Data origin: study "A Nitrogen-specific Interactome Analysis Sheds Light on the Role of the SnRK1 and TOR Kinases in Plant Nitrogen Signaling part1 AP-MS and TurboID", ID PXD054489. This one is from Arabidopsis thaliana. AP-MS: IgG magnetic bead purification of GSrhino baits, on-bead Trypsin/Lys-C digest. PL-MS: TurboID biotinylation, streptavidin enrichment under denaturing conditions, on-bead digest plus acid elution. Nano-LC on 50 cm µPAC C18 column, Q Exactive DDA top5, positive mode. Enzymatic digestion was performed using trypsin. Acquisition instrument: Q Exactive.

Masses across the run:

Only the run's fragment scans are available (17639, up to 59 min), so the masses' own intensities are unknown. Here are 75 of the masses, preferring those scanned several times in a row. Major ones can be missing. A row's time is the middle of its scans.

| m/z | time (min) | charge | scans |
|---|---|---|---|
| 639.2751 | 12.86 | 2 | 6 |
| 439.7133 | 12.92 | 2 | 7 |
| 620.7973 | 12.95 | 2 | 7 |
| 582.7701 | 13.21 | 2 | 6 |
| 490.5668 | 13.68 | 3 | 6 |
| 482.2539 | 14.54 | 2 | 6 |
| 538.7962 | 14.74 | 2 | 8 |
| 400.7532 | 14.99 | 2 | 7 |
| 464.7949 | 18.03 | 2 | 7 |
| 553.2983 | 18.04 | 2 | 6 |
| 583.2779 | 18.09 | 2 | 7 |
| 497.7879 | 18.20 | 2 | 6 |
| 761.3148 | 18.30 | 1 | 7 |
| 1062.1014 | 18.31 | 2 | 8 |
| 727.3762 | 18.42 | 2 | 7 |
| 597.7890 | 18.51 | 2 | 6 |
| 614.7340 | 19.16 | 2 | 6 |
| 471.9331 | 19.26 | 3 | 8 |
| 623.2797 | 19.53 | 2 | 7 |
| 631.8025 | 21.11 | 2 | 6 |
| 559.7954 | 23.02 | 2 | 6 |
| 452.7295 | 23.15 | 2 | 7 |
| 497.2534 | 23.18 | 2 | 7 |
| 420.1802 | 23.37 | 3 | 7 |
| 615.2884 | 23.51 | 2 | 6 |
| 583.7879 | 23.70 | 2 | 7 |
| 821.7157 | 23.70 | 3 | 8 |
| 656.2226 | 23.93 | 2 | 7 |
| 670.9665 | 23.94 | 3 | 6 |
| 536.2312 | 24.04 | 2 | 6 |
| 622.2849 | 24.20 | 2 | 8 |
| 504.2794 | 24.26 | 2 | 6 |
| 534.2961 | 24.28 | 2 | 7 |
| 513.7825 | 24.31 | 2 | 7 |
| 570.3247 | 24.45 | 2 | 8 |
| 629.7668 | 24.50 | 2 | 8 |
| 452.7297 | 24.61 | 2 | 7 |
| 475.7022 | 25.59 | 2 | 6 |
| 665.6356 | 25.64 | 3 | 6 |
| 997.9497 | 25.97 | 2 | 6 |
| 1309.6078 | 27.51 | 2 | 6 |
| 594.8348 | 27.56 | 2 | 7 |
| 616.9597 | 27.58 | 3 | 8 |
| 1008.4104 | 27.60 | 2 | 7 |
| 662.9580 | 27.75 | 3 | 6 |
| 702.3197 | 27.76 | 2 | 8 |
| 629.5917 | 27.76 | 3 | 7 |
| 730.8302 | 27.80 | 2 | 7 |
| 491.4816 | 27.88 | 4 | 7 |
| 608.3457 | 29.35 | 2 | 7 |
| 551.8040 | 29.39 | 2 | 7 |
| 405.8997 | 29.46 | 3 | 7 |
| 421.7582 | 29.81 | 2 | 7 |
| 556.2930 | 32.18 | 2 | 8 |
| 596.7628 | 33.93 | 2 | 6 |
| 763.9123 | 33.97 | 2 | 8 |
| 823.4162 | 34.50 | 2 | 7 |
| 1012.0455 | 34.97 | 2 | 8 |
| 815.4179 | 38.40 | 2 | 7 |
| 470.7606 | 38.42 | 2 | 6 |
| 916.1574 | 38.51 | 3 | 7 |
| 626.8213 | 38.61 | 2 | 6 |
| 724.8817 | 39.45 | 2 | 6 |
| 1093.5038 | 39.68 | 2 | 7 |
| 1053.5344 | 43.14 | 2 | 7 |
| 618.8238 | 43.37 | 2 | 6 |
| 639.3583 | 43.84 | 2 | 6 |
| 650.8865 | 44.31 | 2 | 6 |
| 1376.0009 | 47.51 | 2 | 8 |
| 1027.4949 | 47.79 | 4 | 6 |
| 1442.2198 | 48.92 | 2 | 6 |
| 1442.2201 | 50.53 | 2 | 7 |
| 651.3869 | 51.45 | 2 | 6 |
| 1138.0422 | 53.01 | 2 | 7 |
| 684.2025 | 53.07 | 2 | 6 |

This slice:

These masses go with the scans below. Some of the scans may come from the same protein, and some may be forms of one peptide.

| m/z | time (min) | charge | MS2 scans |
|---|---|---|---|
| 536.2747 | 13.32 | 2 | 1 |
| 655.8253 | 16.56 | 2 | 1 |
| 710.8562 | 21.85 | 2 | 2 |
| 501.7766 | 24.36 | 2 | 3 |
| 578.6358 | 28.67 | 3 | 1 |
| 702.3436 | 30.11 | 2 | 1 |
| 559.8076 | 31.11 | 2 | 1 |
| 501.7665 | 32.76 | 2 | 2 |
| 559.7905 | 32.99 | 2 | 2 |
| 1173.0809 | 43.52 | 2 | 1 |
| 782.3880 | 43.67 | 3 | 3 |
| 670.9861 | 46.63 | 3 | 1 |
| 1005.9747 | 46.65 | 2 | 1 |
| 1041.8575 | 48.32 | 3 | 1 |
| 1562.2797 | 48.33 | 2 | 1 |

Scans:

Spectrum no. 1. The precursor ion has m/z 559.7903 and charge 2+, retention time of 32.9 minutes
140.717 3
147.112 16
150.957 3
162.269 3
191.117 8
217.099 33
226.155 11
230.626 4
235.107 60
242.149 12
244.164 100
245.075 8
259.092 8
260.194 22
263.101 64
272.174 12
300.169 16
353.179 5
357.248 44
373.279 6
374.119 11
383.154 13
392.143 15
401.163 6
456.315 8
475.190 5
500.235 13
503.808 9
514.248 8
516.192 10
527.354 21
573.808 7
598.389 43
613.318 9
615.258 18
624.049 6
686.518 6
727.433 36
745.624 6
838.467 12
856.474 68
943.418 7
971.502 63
Match: FDEEAAVLPK
Confidence: firm
Alternative assignments: n/a
Annotation:
| m/z | ion |
|---|---|
| 147.11 | y(1) |
| 226.16 | y(2)-H2O |
| 235.11 | a(2) |
| 242.15 | int(AAV) |
| 244.16 | y(2) |
| 245.08 | int(DE) |
| 259.09 | int(EE) |
| 263.10 | b(2) |
| 357.25 | y(3) |
| 374.12 | int(DEE) |
| 392.14 | b(3) |
| 401.16 | int(EEAA) |
| 456.32 | y(4) |
| 527.35 | y(5) |
| 598.39 | y(6) |
| 727.43 | y(7) |
| 838.47 | y(8)-H2O |
| 856.47 | y(8) |
| 971.50 | y(9) |

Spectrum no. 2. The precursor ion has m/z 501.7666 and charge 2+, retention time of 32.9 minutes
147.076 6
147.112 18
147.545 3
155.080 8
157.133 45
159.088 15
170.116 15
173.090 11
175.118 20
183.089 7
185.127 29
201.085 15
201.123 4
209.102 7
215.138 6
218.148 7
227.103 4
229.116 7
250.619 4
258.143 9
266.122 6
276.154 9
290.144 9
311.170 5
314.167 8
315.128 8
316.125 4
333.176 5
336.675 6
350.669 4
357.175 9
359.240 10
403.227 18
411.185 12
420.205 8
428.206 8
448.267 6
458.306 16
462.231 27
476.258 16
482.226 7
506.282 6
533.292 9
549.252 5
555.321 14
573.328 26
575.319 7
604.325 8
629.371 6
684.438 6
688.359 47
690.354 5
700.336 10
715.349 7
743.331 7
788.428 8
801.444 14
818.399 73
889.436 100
Match: LAENLWEK
Confidence: firm
Alternative assignments: n/a
Annotation:
| m/z | ion |
|---|---|
| 147.11 | y(1) |
| 157.13 | a(2) |
| 159.09 | imm. W |
| 173.09 | int(AE-CO) |
| 185.13 | b(2) |
| 201.09 | int(AE) |
| 258.14 | y(2)-H2O |
| 276.15 | y(2) |
| 314.17 | b(3) |
| 315.13 | int(AEN) |
| 316.13 | int(WE) |
| 336.68 | y(5)-NH3++ |
| 357.18 | int(ENL) |
| 411.19 | b(4)-NH3 |
| 428.21 | b(4) |
| 462.23 | y(3) |
| 575.32 | y(4) |
| 818.40 | y(6) |
| 889.44 | y(7) |

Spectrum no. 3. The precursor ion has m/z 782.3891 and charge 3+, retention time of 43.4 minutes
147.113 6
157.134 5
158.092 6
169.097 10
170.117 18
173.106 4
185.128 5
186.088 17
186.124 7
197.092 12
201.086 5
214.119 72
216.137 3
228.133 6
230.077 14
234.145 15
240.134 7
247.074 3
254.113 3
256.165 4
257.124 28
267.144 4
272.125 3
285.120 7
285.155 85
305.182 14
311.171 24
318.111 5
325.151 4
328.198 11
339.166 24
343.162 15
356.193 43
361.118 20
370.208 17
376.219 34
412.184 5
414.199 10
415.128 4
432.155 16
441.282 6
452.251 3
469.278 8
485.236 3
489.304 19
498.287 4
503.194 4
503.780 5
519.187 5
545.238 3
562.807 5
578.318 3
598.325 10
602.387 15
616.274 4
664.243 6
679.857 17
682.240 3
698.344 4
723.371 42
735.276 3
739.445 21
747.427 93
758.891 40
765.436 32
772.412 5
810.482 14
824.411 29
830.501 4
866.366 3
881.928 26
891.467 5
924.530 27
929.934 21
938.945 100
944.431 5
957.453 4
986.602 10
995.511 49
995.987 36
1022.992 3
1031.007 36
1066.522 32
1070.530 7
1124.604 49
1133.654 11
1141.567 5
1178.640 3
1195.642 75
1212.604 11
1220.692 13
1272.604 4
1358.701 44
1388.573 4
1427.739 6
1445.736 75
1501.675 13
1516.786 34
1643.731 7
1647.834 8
Match: VNAAINDMASYAEANAHLIAASK
Confidence: firm
Alternative assignments: n/a
Annotation:
| m/z | ion |
|---|---|
| 147.11 | y(1) |
| 157.13 | int(AI-CO) |
| 158.09 | int(NA-CO) |
| 185.13 | int(AI) |
| 186.09 | int(NA) |
| 186.12 | a(2) |
| 197.09 | b(2)-NH3 |
| 214.12 | b(2) |
| 216.14 | y(2)-H2O |
| 228.13 | int(IN) |
| 230.08 | int(ND) |
| 234.15 | y(2) |
| 247.07 | int(DM) |
| 256.17 | int(AAI) |
| 257.12 | int(NAA) |
| 267.14 | b(3)-H2O |
| 285.16 | b(3) |
| 305.18 | y(3) |
| 318.11 | int(DMA) |
| 328.20 | a(4) |
| 339.17 | b(4)-NH3 |
| 356.19 | b(4) |
| 361.12 | int(NDM) |
| 370.21 | int(NAAI) |
| 376.22 | y(4) |
| 414.20 | int(AIND) |
| 432.16 | int(NDMA) |
| 441.28 | a(5) |
| 452.25 | b(5)-NH3 |
| 469.28 | b(5) |
| 489.30 | y(5) |
| 498.29 | y(10)++ |
| 562.81 | y(11)++ |
| 598.33 | y(12)++ |
| 602.39 | y(6) |
| 679.86 | y(13)++ |
| 698.34 | b(7) |
| 723.37 | y(14)++ |
| 739.45 | y(7) |
| 758.89 | y(15)++ |
| 810.48 | y(8) |
| 824.41 | y(16)++ |
| 881.93 | y(17)++ |
| 924.53 | y(9) |
| 929.93 | y(18)-H2O++ |
| 938.95 | y(18)++ |
| 1031.01 | y(20)++ |
| 1066.52 | y(21)++ |
| 1124.60 | y(11) |
| 1195.64 | y(12) |
| 1358.70 | y(13) |
| 1427.74 | y(14)-H2O |
| 1445.74 | y(14) |
| 1516.79 | y(15) |
Probably co-isolated: EAAASFGVNTILLEK (2+, m/z 781.92): b(2) 201.09, b(3) 272.13, b(4) 343.16, y(7) 830.50, y(10) 1133.65, y(11) 1220.69

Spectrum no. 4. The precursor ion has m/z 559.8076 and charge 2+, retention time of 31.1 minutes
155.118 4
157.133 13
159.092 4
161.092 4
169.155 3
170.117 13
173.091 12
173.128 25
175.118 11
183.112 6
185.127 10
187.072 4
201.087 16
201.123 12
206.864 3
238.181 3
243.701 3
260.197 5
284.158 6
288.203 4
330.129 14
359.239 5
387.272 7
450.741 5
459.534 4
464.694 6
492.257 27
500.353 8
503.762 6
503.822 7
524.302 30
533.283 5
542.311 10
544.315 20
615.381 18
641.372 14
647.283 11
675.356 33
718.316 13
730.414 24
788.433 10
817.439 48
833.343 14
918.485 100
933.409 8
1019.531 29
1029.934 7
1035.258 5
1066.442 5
Match: VTTSDDLVIR
Confidence: firm
Alternative assignments: n/a
Annotation:
| m/z | ion |
|---|---|
| 173.13 | a(2) |
| 175.12 | y(1) |
| 183.11 | b(2)-H2O |
| 201.12 | b(2) |
| 284.16 | b(3)-H2O |
| 288.20 | y(2) |
| 387.27 | y(3) |
| 450.74 | y(8)-H2O++ |
| 500.35 | y(4) |
| 615.38 | y(5) |
| 730.41 | y(6) |
| 817.44 | y(7) |
| 918.49 | y(8) |
| 1019.53 | y(9) |

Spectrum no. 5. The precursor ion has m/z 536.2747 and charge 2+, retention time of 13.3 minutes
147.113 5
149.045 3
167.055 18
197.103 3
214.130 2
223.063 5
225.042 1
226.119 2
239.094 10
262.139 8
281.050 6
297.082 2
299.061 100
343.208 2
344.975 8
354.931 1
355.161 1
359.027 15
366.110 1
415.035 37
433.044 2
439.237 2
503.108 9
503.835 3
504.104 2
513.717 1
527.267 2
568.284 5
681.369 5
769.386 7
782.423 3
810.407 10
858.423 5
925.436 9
Match: GRPQELEDK
Confidence: firm
Alternative assignments: n/a
Annotation:
| m/z | ion |
|---|---|
| 147.11 | y(1) |
| 197.10 | b(2)-NH3 |
| 214.13 | b(2) |
| 262.14 | y(2) |
| 439.24 | b(4) |
| 527.27 | precursor-H2O++ |
| 568.28 | b(5) |
| 681.37 | b(6) |
| 810.41 | b(7) |
| 858.42 | y(7) |
| 925.44 | b(8) |

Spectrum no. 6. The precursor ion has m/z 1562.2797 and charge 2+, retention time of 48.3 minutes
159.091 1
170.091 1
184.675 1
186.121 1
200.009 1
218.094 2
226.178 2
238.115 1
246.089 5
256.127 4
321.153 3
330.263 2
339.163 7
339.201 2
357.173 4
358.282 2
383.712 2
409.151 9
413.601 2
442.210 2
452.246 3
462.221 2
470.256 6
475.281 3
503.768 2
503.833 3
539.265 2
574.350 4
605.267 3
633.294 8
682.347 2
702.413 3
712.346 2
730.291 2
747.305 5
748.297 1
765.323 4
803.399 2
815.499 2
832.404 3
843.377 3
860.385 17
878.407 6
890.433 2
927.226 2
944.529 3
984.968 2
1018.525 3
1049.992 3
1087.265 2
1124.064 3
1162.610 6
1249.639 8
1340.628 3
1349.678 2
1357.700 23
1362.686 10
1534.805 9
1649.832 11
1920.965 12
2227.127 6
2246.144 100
Match: NMYPASTIPDLSAIDTALSSMELQVQSIK
Confidence: firm
Alternative assignments: n/a
Annotation:
| m/z | ion |
|---|---|
| 218.09 | a(2) |
| 238.12 | int(PAS-H2O) |
| 246.09 | b(2) |
| 256.13 | int(PAS) |
| 357.17 | int(PAST) |
| 409.15 | b(3) |
| 470.26 | int(ELQV) |
| 475.28 | y(4) |
| 574.35 | y(5) |
| 702.41 | y(6) |
| 747.31 | b(7)-H2O |
| 748.30 | b(7)-NH3 |
| 765.32 | b(7) |
| 815.50 | y(7) |
| 860.39 | b(8)-H2O |
| 878.41 | b(8) |
| 944.53 | y(8) |
| 1162.61 | y(10) |
| 1249.64 | y(11) |
| 1349.68 | y(26)-NH3++ |
| 1534.81 | y(14) |
| 1649.83 | y(15) |
| 1920.97 | y(18) |
| 2246.14 | y(21) |

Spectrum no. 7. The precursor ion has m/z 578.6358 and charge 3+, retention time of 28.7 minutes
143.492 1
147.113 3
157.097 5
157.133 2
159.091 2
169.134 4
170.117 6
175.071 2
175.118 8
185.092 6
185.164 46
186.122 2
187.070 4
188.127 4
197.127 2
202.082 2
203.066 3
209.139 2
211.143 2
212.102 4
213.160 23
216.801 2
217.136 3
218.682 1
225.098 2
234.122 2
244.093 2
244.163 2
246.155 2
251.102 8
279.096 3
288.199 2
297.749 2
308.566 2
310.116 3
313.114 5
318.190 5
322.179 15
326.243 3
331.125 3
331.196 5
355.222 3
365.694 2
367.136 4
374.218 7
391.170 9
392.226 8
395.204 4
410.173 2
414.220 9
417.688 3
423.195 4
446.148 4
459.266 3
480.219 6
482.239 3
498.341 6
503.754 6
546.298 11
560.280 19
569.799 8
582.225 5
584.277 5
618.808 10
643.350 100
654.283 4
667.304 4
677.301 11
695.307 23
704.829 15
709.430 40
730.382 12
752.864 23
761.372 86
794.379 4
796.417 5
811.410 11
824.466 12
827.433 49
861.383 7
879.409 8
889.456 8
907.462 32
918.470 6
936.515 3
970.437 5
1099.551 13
Match: LVLGDHGSQPSPSNVAR
Confidence: firm
Alternative assignments: n/a
Annotation:
| m/z | ion |
|---|---|
| 157.10 | int(PS-CO) |
| 175.12 | y(1) |
| 185.09 | int(PS) |
| 185.16 | a(2) |
| 202.08 | int(SN) |
| 213.16 | b(2) |
| 246.16 | y(2) |
| 310.12 | int(GDH) |
| 322.18 | y(6)++ |
| 326.24 | b(3) |
| 365.69 | y(7)++ |
| 367.14 | int(GDHG) |
| 414.22 | y(8)++ |
| 423.20 | int(LGDH) |
| 459.27 | y(4) |
| 546.30 | y(5) |
| 618.81 | y(12)++ |
| 643.35 | y(6) |
| 704.83 | y(14)++ |
| 730.38 | y(7) |
| 752.86 | y(15)-NH3++ |
| 761.37 | y(15)++ |
| 827.43 | y(8) |
| 889.46 | b(9)-H2O |
| 907.46 | b(9) |
| 1099.55 | y(11) |

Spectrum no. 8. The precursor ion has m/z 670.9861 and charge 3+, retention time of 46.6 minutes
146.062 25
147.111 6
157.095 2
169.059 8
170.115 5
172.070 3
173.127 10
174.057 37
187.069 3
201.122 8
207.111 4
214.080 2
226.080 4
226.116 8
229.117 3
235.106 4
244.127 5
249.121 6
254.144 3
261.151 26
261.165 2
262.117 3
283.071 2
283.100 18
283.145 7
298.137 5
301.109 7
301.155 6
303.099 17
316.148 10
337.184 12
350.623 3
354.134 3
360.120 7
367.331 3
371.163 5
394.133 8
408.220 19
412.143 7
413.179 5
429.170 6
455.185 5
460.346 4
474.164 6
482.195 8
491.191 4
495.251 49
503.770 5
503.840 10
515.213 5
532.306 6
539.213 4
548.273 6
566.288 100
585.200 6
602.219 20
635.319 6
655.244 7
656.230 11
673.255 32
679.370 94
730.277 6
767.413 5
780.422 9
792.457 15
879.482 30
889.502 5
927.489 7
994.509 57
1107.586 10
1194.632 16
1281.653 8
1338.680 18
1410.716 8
Match: [Acetyl]-MEGNQAGSSLDSLIASFNK
Confidence: firm
Alternative assignments: n/a
Annotation:
| m/z | ion |
|---|---|
| 146.06 | a(1) |
| 147.11 | y(1) |
| 169.06 | int(EG-H2O) |
| 172.07 | int(GN) |
| 173.13 | int(SL-CO) |
| 174.06 | b(1) |
| 187.07 | int(EG) |
| 201.12 | int(SL) |
| 207.11 | int(SF-CO) |
| 229.12 | int(LD) |
| 235.11 | int(SF) |
| 244.13 | y(2)-NH3 |
| 261.15 | y(2) |
| 262.12 | int(FN) |
| 283.10 | int(EGN-H2O) |
| 298.14 | int(SLD-H2O) |
| 301.11 | int(EGN) |
| 303.10 | b(2) |
| 316.15 | int(SLD) |
| 360.12 | b(3) |
| 371.16 | int(GNQA) |
| 408.22 | y(3) |
| 429.17 | int(EGNQ) |
| 474.16 | b(4) |
| 495.25 | y(4) |
| 548.27 | y(5)-H2O |
| 566.29 | y(5) |
| 585.20 | b(5)-NH3 |
| 602.22 | b(5) |
| 655.24 | b(6)-H2O |
| 656.23 | b(6)-NH3 |
| 673.26 | b(6) |
| 679.37 | y(6) |
| 730.28 | b(7) |
| 792.46 | y(7) |
| 879.48 | y(8) |
| 994.51 | y(9) |
| 1107.59 | y(10) |
| 1194.63 | y(11) |
| 1281.65 | y(12) |
| 1338.68 | y(13) |

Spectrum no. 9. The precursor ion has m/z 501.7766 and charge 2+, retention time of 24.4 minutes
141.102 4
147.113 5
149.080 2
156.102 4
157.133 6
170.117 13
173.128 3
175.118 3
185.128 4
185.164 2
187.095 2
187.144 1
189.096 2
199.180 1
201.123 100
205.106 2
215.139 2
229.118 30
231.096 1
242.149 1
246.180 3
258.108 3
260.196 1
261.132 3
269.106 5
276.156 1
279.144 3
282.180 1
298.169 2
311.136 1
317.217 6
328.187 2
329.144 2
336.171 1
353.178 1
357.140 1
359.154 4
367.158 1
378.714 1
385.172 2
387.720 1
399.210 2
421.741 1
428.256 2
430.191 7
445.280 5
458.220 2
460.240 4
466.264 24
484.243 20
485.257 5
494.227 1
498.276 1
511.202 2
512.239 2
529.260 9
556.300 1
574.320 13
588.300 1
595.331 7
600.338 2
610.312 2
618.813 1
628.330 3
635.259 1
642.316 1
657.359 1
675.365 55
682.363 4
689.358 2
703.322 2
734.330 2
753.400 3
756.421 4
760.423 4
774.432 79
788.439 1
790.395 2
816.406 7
Match: DIVTEQAVK
Confidence: firm
Alternative assignments: n/a
Annotation:
| m/z | ion |
|---|---|
| 147.11 | y(1) |
| 201.12 | a(2) |
| 229.12 | b(2) |
| 231.10 | int(TE) |
| 246.18 | y(2) |
| 258.11 | int(EQ) |
| 311.14 | int(EQA-H2O) |
| 317.22 | y(3) |
| 328.19 | b(3) |
| 329.14 | int(EQA) |
| 359.15 | int(TEQ) |
| 378.71 | y(7)-H2O++ |
| 387.72 | y(7)++ |
| 428.26 | y(4)-NH3 |
| 430.19 | int(TEQA) |
| 445.28 | y(4) |
| 458.22 | int(VTEQ) |
| 556.30 | y(5)-H2O |
| 574.32 | y(5) |
| 657.36 | y(6)-H2O |
| 675.37 | y(6) |
| 756.42 | y(7)-H2O |
| 774.43 | y(7) |

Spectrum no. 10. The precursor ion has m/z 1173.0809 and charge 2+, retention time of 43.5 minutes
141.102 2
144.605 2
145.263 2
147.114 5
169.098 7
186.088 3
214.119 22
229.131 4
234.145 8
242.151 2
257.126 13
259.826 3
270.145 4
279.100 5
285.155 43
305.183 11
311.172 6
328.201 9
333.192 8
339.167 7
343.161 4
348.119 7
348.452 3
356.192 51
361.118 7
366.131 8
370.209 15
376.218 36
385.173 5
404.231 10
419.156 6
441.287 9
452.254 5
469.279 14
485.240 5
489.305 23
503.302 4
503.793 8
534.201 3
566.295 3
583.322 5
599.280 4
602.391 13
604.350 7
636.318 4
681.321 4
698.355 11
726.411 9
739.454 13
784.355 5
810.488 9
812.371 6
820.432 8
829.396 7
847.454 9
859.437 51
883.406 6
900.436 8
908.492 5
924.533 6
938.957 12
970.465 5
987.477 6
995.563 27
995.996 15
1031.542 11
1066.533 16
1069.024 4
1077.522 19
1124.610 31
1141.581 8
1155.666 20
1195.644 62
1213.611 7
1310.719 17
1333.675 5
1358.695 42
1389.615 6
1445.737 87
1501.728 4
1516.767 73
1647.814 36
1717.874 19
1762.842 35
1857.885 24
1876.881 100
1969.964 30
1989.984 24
The same neutral mass as scan 3, in a different charge state and at about the same time. Shared peaks include that scan's y(9), y(11), y(12), y(13), y(14), y(15), y(18)++ and y(21)++.
Match: VNAAINDMASYAEANAHLIAASK
Confidence: firm
Alternative assignments: n/a
Annotation:
| m/z | ion |
|---|---|
| 147.11 | y(1) |
| 186.09 | int(NA) |
| 214.12 | b(2) |
| 234.15 | y(2) |
| 257.13 | int(NAA) |
| 285.16 | b(3) |
| 305.18 | y(3) |
| 328.20 | a(4) |
| 339.17 | b(4)-NH3 |
| 343.16 | int(IND) |
| 356.19 | b(4) |
| 361.12 | int(NDM) |
| 370.21 | int(NAAI) |
| 376.22 | y(4) |
| 441.29 | a(5) |
| 452.25 | b(5)-NH3 |
| 469.28 | b(5) |
| 489.31 | y(5) |
| 566.30 | b(6)-NH3 |
| 583.32 | b(6) |
| 602.39 | y(6) |
| 681.32 | b(7)-NH3 |
| 698.36 | b(7) |
| 739.45 | y(7) |
| 810.49 | y(8) |
| 812.37 | b(8)-NH3 |
| 829.40 | b(8) |
| 883.41 | b(9)-NH3 |
| 900.44 | b(9) |
| 924.53 | y(9) |
| 938.96 | y(18)++ |
| 995.56 | y(10) |
| 1066.53 | y(21)++ |
| 1124.61 | y(11) |
| 1195.64 | y(12) |
| 1358.70 | y(13) |
| 1445.74 | y(14) |
| 1516.77 | y(15) |
| 1647.81 | y(16) |
| 1762.84 | y(17) |
| 1876.88 | y(18) |
| 1969.96 | b(19) |
| 1989.98 | y(19) |

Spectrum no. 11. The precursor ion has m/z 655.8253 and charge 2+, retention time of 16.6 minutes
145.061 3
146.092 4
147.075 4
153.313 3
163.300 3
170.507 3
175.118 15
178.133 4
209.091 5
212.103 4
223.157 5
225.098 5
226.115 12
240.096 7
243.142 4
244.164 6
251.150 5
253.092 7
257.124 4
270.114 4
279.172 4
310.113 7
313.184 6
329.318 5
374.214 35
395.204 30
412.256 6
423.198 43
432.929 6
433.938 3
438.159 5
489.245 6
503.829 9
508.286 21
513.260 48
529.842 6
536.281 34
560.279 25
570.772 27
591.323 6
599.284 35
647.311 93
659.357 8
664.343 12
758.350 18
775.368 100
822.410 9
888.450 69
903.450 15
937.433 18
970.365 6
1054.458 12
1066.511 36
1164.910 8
Match: IGDHLQSADAQR
Confidence: firm
Alternative assignments: n/a
Annotation:
| m/z | ion |
|---|---|
| 175.12 | y(1) |
| 223.16 | int(HL-CO) |
| 225.10 | int(DH-CO) |
| 251.15 | int(HL) |
| 253.09 | int(DH) |
| 310.11 | int(GDH) |
| 374.21 | y(3) |
| 395.20 | a(4) |
| 423.20 | b(4) |
| 489.25 | y(4) |
| 508.29 | a(5) |
| 513.26 | y(9)++ |
| 536.28 | b(5) |
| 560.28 | y(5) |
| 570.77 | y(10)++ |
| 599.28 | y(11)++ |
| 647.31 | y(6) |
| 664.34 | b(6) |
| 758.35 | y(7)-NH3 |
| 775.37 | y(7) |
| 822.41 | b(8) |
| 888.45 | y(8) |
| 937.43 | b(9) |

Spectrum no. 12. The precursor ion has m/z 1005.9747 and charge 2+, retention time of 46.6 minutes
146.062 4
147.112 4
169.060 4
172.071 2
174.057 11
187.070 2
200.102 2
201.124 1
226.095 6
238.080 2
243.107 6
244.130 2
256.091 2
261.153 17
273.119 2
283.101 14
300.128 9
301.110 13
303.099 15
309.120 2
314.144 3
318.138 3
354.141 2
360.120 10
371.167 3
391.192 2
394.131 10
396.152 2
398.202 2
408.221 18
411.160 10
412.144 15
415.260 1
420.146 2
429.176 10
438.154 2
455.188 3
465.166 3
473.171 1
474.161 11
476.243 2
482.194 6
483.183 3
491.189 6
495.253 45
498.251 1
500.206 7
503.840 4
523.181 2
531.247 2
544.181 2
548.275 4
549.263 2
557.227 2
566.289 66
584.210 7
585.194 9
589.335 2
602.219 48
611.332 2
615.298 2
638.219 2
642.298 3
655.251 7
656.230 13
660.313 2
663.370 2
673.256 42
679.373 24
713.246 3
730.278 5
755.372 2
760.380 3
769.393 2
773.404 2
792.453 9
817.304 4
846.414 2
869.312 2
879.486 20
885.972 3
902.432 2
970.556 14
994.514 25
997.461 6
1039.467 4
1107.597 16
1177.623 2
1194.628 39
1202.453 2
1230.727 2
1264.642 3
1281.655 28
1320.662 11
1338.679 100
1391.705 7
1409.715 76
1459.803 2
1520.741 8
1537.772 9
Same neutral mass as scan 8, at another charge and at about the same time. Shared peaks include scan 8's y(6), y(7), y(8), y(9), y(10), y(11), y(12) and y(13).
Match: [Acetyl]-MEGNQAGSSLDSLIASFNK
Confidence: firm
Alternative assignments: n/a
Annotation:
| m/z | ion |
|---|---|
| 146.06 | a(1) |
| 147.11 | y(1) |
| 169.06 | int(EG-H2O) |
| 172.07 | int(GN) |
| 174.06 | b(1) |
| 187.07 | int(EG) |
| 200.10 | int(QA) |
| 201.12 | int(SL) |
| 243.11 | int(NQ) |
| 244.13 | y(2)-NH3 |
| 261.15 | y(2) |
| 283.10 | int(EGN-H2O) |
| 300.13 | int(GNQ) |
| 301.11 | int(EGN) |
| 303.10 | b(2) |
| 314.14 | int(NQA) |
| 360.12 | b(3) |
| 371.17 | int(GNQA) |
| 391.19 | y(3)-NH3 |
| 408.22 | y(3) |
| 474.16 | b(4) |
| 495.25 | y(4) |
| 548.28 | y(5)-H2O |
| 549.26 | y(5)-NH3 |
| 566.29 | y(5) |
| 584.21 | b(5)-H2O |
| 585.19 | b(5)-NH3 |
| 602.22 | b(5) |
| 655.25 | b(6)-H2O |
| 656.23 | b(6)-NH3 |
| 673.26 | b(6) |
| 679.37 | y(6) |
| 713.25 | b(7)-NH3 |
| 730.28 | b(7) |
| 760.38 | y(15)-H2O++ |
| 769.39 | y(15)++ |
| 792.45 | y(7) |
| 817.30 | b(8) |
| 846.41 | y(17)-NH3++ |
| 879.49 | y(8) |
| 994.51 | y(9) |
| 997.46 | precursor-NH3++ |
| 1107.60 | y(10) |
| 1194.63 | y(11) |
| 1202.45 | b(12)-NH3 |
| 1264.64 | y(12)-NH3 |
| 1281.66 | y(12) |
| 1320.66 | y(13)-H2O |
| 1338.68 | y(13) |
| 1391.71 | y(14)-H2O |
| 1409.72 | y(14) |
| 1520.74 | y(15)-NH3 |
| 1537.77 | y(15) |

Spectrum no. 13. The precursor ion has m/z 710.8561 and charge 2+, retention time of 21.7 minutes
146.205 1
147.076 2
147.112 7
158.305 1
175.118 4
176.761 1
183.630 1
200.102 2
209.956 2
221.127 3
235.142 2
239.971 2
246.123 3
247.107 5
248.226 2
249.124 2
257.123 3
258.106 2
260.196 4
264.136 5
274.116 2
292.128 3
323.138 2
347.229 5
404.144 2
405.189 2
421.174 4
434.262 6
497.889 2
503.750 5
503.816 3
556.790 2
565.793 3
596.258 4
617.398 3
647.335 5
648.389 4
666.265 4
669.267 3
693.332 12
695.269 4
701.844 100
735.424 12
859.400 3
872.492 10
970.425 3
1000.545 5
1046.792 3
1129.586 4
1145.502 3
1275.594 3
Match: QYEQHSTLSSLK
Confidence: firm
Alternative assignments: n/a
Annotation:
| m/z | ion |
|---|---|
| 147.11 | y(1) |
| 258.11 | int(EQ) |
| 260.20 | y(2) |
| 264.14 | a(2) |
| 274.12 | b(2)-H2O |
| 292.13 | b(2) |
| 347.23 | y(3) |
| 404.14 | b(3)-NH3 |
| 421.17 | b(3) |
| 434.26 | y(4) |
| 556.79 | y(10)-NH3++ |
| 648.39 | y(6) |
| 669.27 | b(5)-NH3 |
| 701.84 | precursor-H2O++ |
| 735.42 | y(7) |
| 872.49 | y(8) |
| 970.43 | b(8)-NH3 |
| 1000.55 | y(9) |
| 1129.59 | y(10) |

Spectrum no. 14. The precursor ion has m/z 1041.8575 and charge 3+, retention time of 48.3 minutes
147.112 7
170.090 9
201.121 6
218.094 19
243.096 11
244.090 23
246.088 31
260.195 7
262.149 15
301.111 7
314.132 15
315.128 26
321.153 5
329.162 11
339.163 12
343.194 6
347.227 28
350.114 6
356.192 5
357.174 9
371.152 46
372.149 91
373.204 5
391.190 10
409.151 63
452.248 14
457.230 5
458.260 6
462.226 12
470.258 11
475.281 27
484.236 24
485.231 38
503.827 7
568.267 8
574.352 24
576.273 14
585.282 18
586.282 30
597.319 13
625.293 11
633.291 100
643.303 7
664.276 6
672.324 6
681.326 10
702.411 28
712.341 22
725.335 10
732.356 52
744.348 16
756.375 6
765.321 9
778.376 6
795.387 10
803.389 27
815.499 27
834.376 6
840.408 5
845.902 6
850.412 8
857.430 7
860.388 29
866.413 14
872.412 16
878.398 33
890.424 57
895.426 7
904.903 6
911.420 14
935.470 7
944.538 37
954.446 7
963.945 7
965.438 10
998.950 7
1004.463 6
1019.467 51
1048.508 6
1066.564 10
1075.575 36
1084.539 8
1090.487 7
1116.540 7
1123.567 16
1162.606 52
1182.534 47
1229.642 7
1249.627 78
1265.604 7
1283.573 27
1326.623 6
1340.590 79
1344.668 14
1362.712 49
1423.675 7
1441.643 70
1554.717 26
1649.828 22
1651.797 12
Same neutral mass as scan 6, at another charge and at about the same time. Recurring here: that scan's y(4), y(5), y(6), y(7), y(8), y(10), y(11) and y(15).
Match: NMYPASTIPDLSAIDTALSSMELQVQSIK
Confidence: firm
Alternative assignments: n/a
Annotation:
| m/z | ion |
|---|---|
| 147.11 | y(1) |
| 218.09 | a(2) |
| 246.09 | b(2) |
| 260.20 | y(2) |
| 343.19 | y(6)-NH3++ |
| 347.23 | y(3) |
| 356.19 | int(QVQ) |
| 357.17 | int(PAST) |
| 373.20 | int(ASTI) |
| 409.15 | b(3) |
| 458.26 | y(4)-NH3 |
| 470.26 | int(ELQV) |
| 475.28 | y(4) |
| 484.24 | int(PDLSA) |
| 574.35 | y(5) |
| 597.32 | int(PDLSAI) |
| 664.28 | b(6) |
| 702.41 | y(6) |
| 765.32 | b(7) |
| 815.50 | y(7) |
| 850.41 | a(8) |
| 860.39 | b(8)-H2O |
| 878.40 | b(8) |
| 944.54 | y(8) |
| 1075.58 | y(9) |
| 1090.49 | b(10) |
| 1123.57 | y(21)++ |
| 1162.61 | y(10) |
| 1249.63 | y(11) |
| 1362.71 | y(12) |
| 1649.83 | y(15) |

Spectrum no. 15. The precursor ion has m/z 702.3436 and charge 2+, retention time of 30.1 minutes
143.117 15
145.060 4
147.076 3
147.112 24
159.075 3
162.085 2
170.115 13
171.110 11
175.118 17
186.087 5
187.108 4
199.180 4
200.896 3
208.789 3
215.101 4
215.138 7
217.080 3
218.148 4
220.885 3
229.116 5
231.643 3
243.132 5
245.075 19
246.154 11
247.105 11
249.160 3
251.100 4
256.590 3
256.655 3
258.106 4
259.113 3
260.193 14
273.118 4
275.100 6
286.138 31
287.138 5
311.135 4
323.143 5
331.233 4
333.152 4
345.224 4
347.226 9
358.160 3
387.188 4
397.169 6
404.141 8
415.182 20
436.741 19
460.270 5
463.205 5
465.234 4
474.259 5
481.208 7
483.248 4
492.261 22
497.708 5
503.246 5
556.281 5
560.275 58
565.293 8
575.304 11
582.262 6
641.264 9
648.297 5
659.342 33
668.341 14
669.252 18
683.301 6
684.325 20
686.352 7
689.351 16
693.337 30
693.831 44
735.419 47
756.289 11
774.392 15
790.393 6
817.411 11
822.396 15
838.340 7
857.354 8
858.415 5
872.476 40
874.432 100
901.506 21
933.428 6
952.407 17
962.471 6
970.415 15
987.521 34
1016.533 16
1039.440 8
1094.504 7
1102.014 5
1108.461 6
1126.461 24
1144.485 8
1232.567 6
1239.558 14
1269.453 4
Compared with scan 13, this peptide measures about 17.02 Da lighter. Shared peaks include that scan's y(1), y(2), y(3), y(7) and y(8). Shifted by that mass: that scan's b(2) to 275.10, b(3) to 404.14.
Match: [Gln->pyro-Glu]-QYEQHSTLSSLK
Confidence: firm
Alternative assignments: n/a
Annotation:
| m/z | ion |
|---|---|
| 147.11 | y(1) |
| 247.11 | a(2) |
| 260.19 | y(2) |
| 275.10 | b(2) |
| 347.23 | y(3) |
| 404.14 | b(3) |
| 436.74 | y(8)++ |
| 492.26 | y(9)-NH3++ |
| 556.28 | y(10)-H2O++ |
| 565.29 | y(10)++ |
| 641.26 | a(5) |
| 669.25 | b(5) |
| 693.34 | precursor-H2O++ |
| 693.83 | precursor-NH3++ |
| 735.42 | y(7) |
| 756.29 | b(6) |
| 872.48 | y(8) |
| 952.41 | b(8)-H2O |
| 970.42 | b(8) |
| 1039.44 | b(9)-H2O |
| 1126.46 | b(10)-H2O |
| 1144.49 | b(10) |
| 1239.56 | b(11)-H2O |

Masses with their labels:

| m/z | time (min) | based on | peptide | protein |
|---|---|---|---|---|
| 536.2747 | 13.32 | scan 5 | GRPQELEDK | BRR2A |
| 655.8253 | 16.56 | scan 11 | IGDHLQSADAQR | SEC10b (or a close relative) |
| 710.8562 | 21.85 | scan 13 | QYEQHSTLSSLK | At3g60660 |
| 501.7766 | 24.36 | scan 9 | DIVTEQAVK | At3g60660 |
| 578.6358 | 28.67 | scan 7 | LVLGDHGSQPSPSNVAR | SEC10b (or a close relative) |
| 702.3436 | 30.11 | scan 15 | [Gln->pyro-Glu]-QYEQHSTLSSLK | At3g60660 |
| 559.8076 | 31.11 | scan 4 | VTTSDDLVIR | a variant or close relative of TIF3D1 |
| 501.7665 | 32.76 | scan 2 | LAENLWEK | At3g60660 |
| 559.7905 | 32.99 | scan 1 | FDEEAAVLPK | At3g60660 |
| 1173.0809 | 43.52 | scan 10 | VNAAINDMASYAEANAHLIAASK | At3g60660 |
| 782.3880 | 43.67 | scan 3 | VNAAINDMASYAEANAHLIAASK | At3g60660 |
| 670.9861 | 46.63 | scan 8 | [Acetyl]-MEGNQAGSSLDSLIASFNK | At3g60660 |
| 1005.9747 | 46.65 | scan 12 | [Acetyl]-MEGNQAGSSLDSLIASFNK | At3g60660 |
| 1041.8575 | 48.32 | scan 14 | NMYPASTIPDLSAIDTALSSMELQVQSIK | At3g60660 |
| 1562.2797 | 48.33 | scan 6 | NMYPASTIPDLSAIDTALSSMELQVQSIK | At3g60660 |

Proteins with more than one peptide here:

- Scans 1, 2, 3, 6, 8, 9, 10, 12, 13, 14 and 15: 7 peptides of SKA complex subunit 1 homolog (At3g60660, Q9LZZ7). These scans cover residues 1-19, 32-60, 120-141, 175-197, 200-207 and 213-221 of its 272 residues.
- Scans 7 and 11: 2 peptides of Exocyst complex component SEC10b (SEC10b, X5JB51). These scans cover residues 163-174 and 319-335 of its 829 residues. Each could also come from a close relative.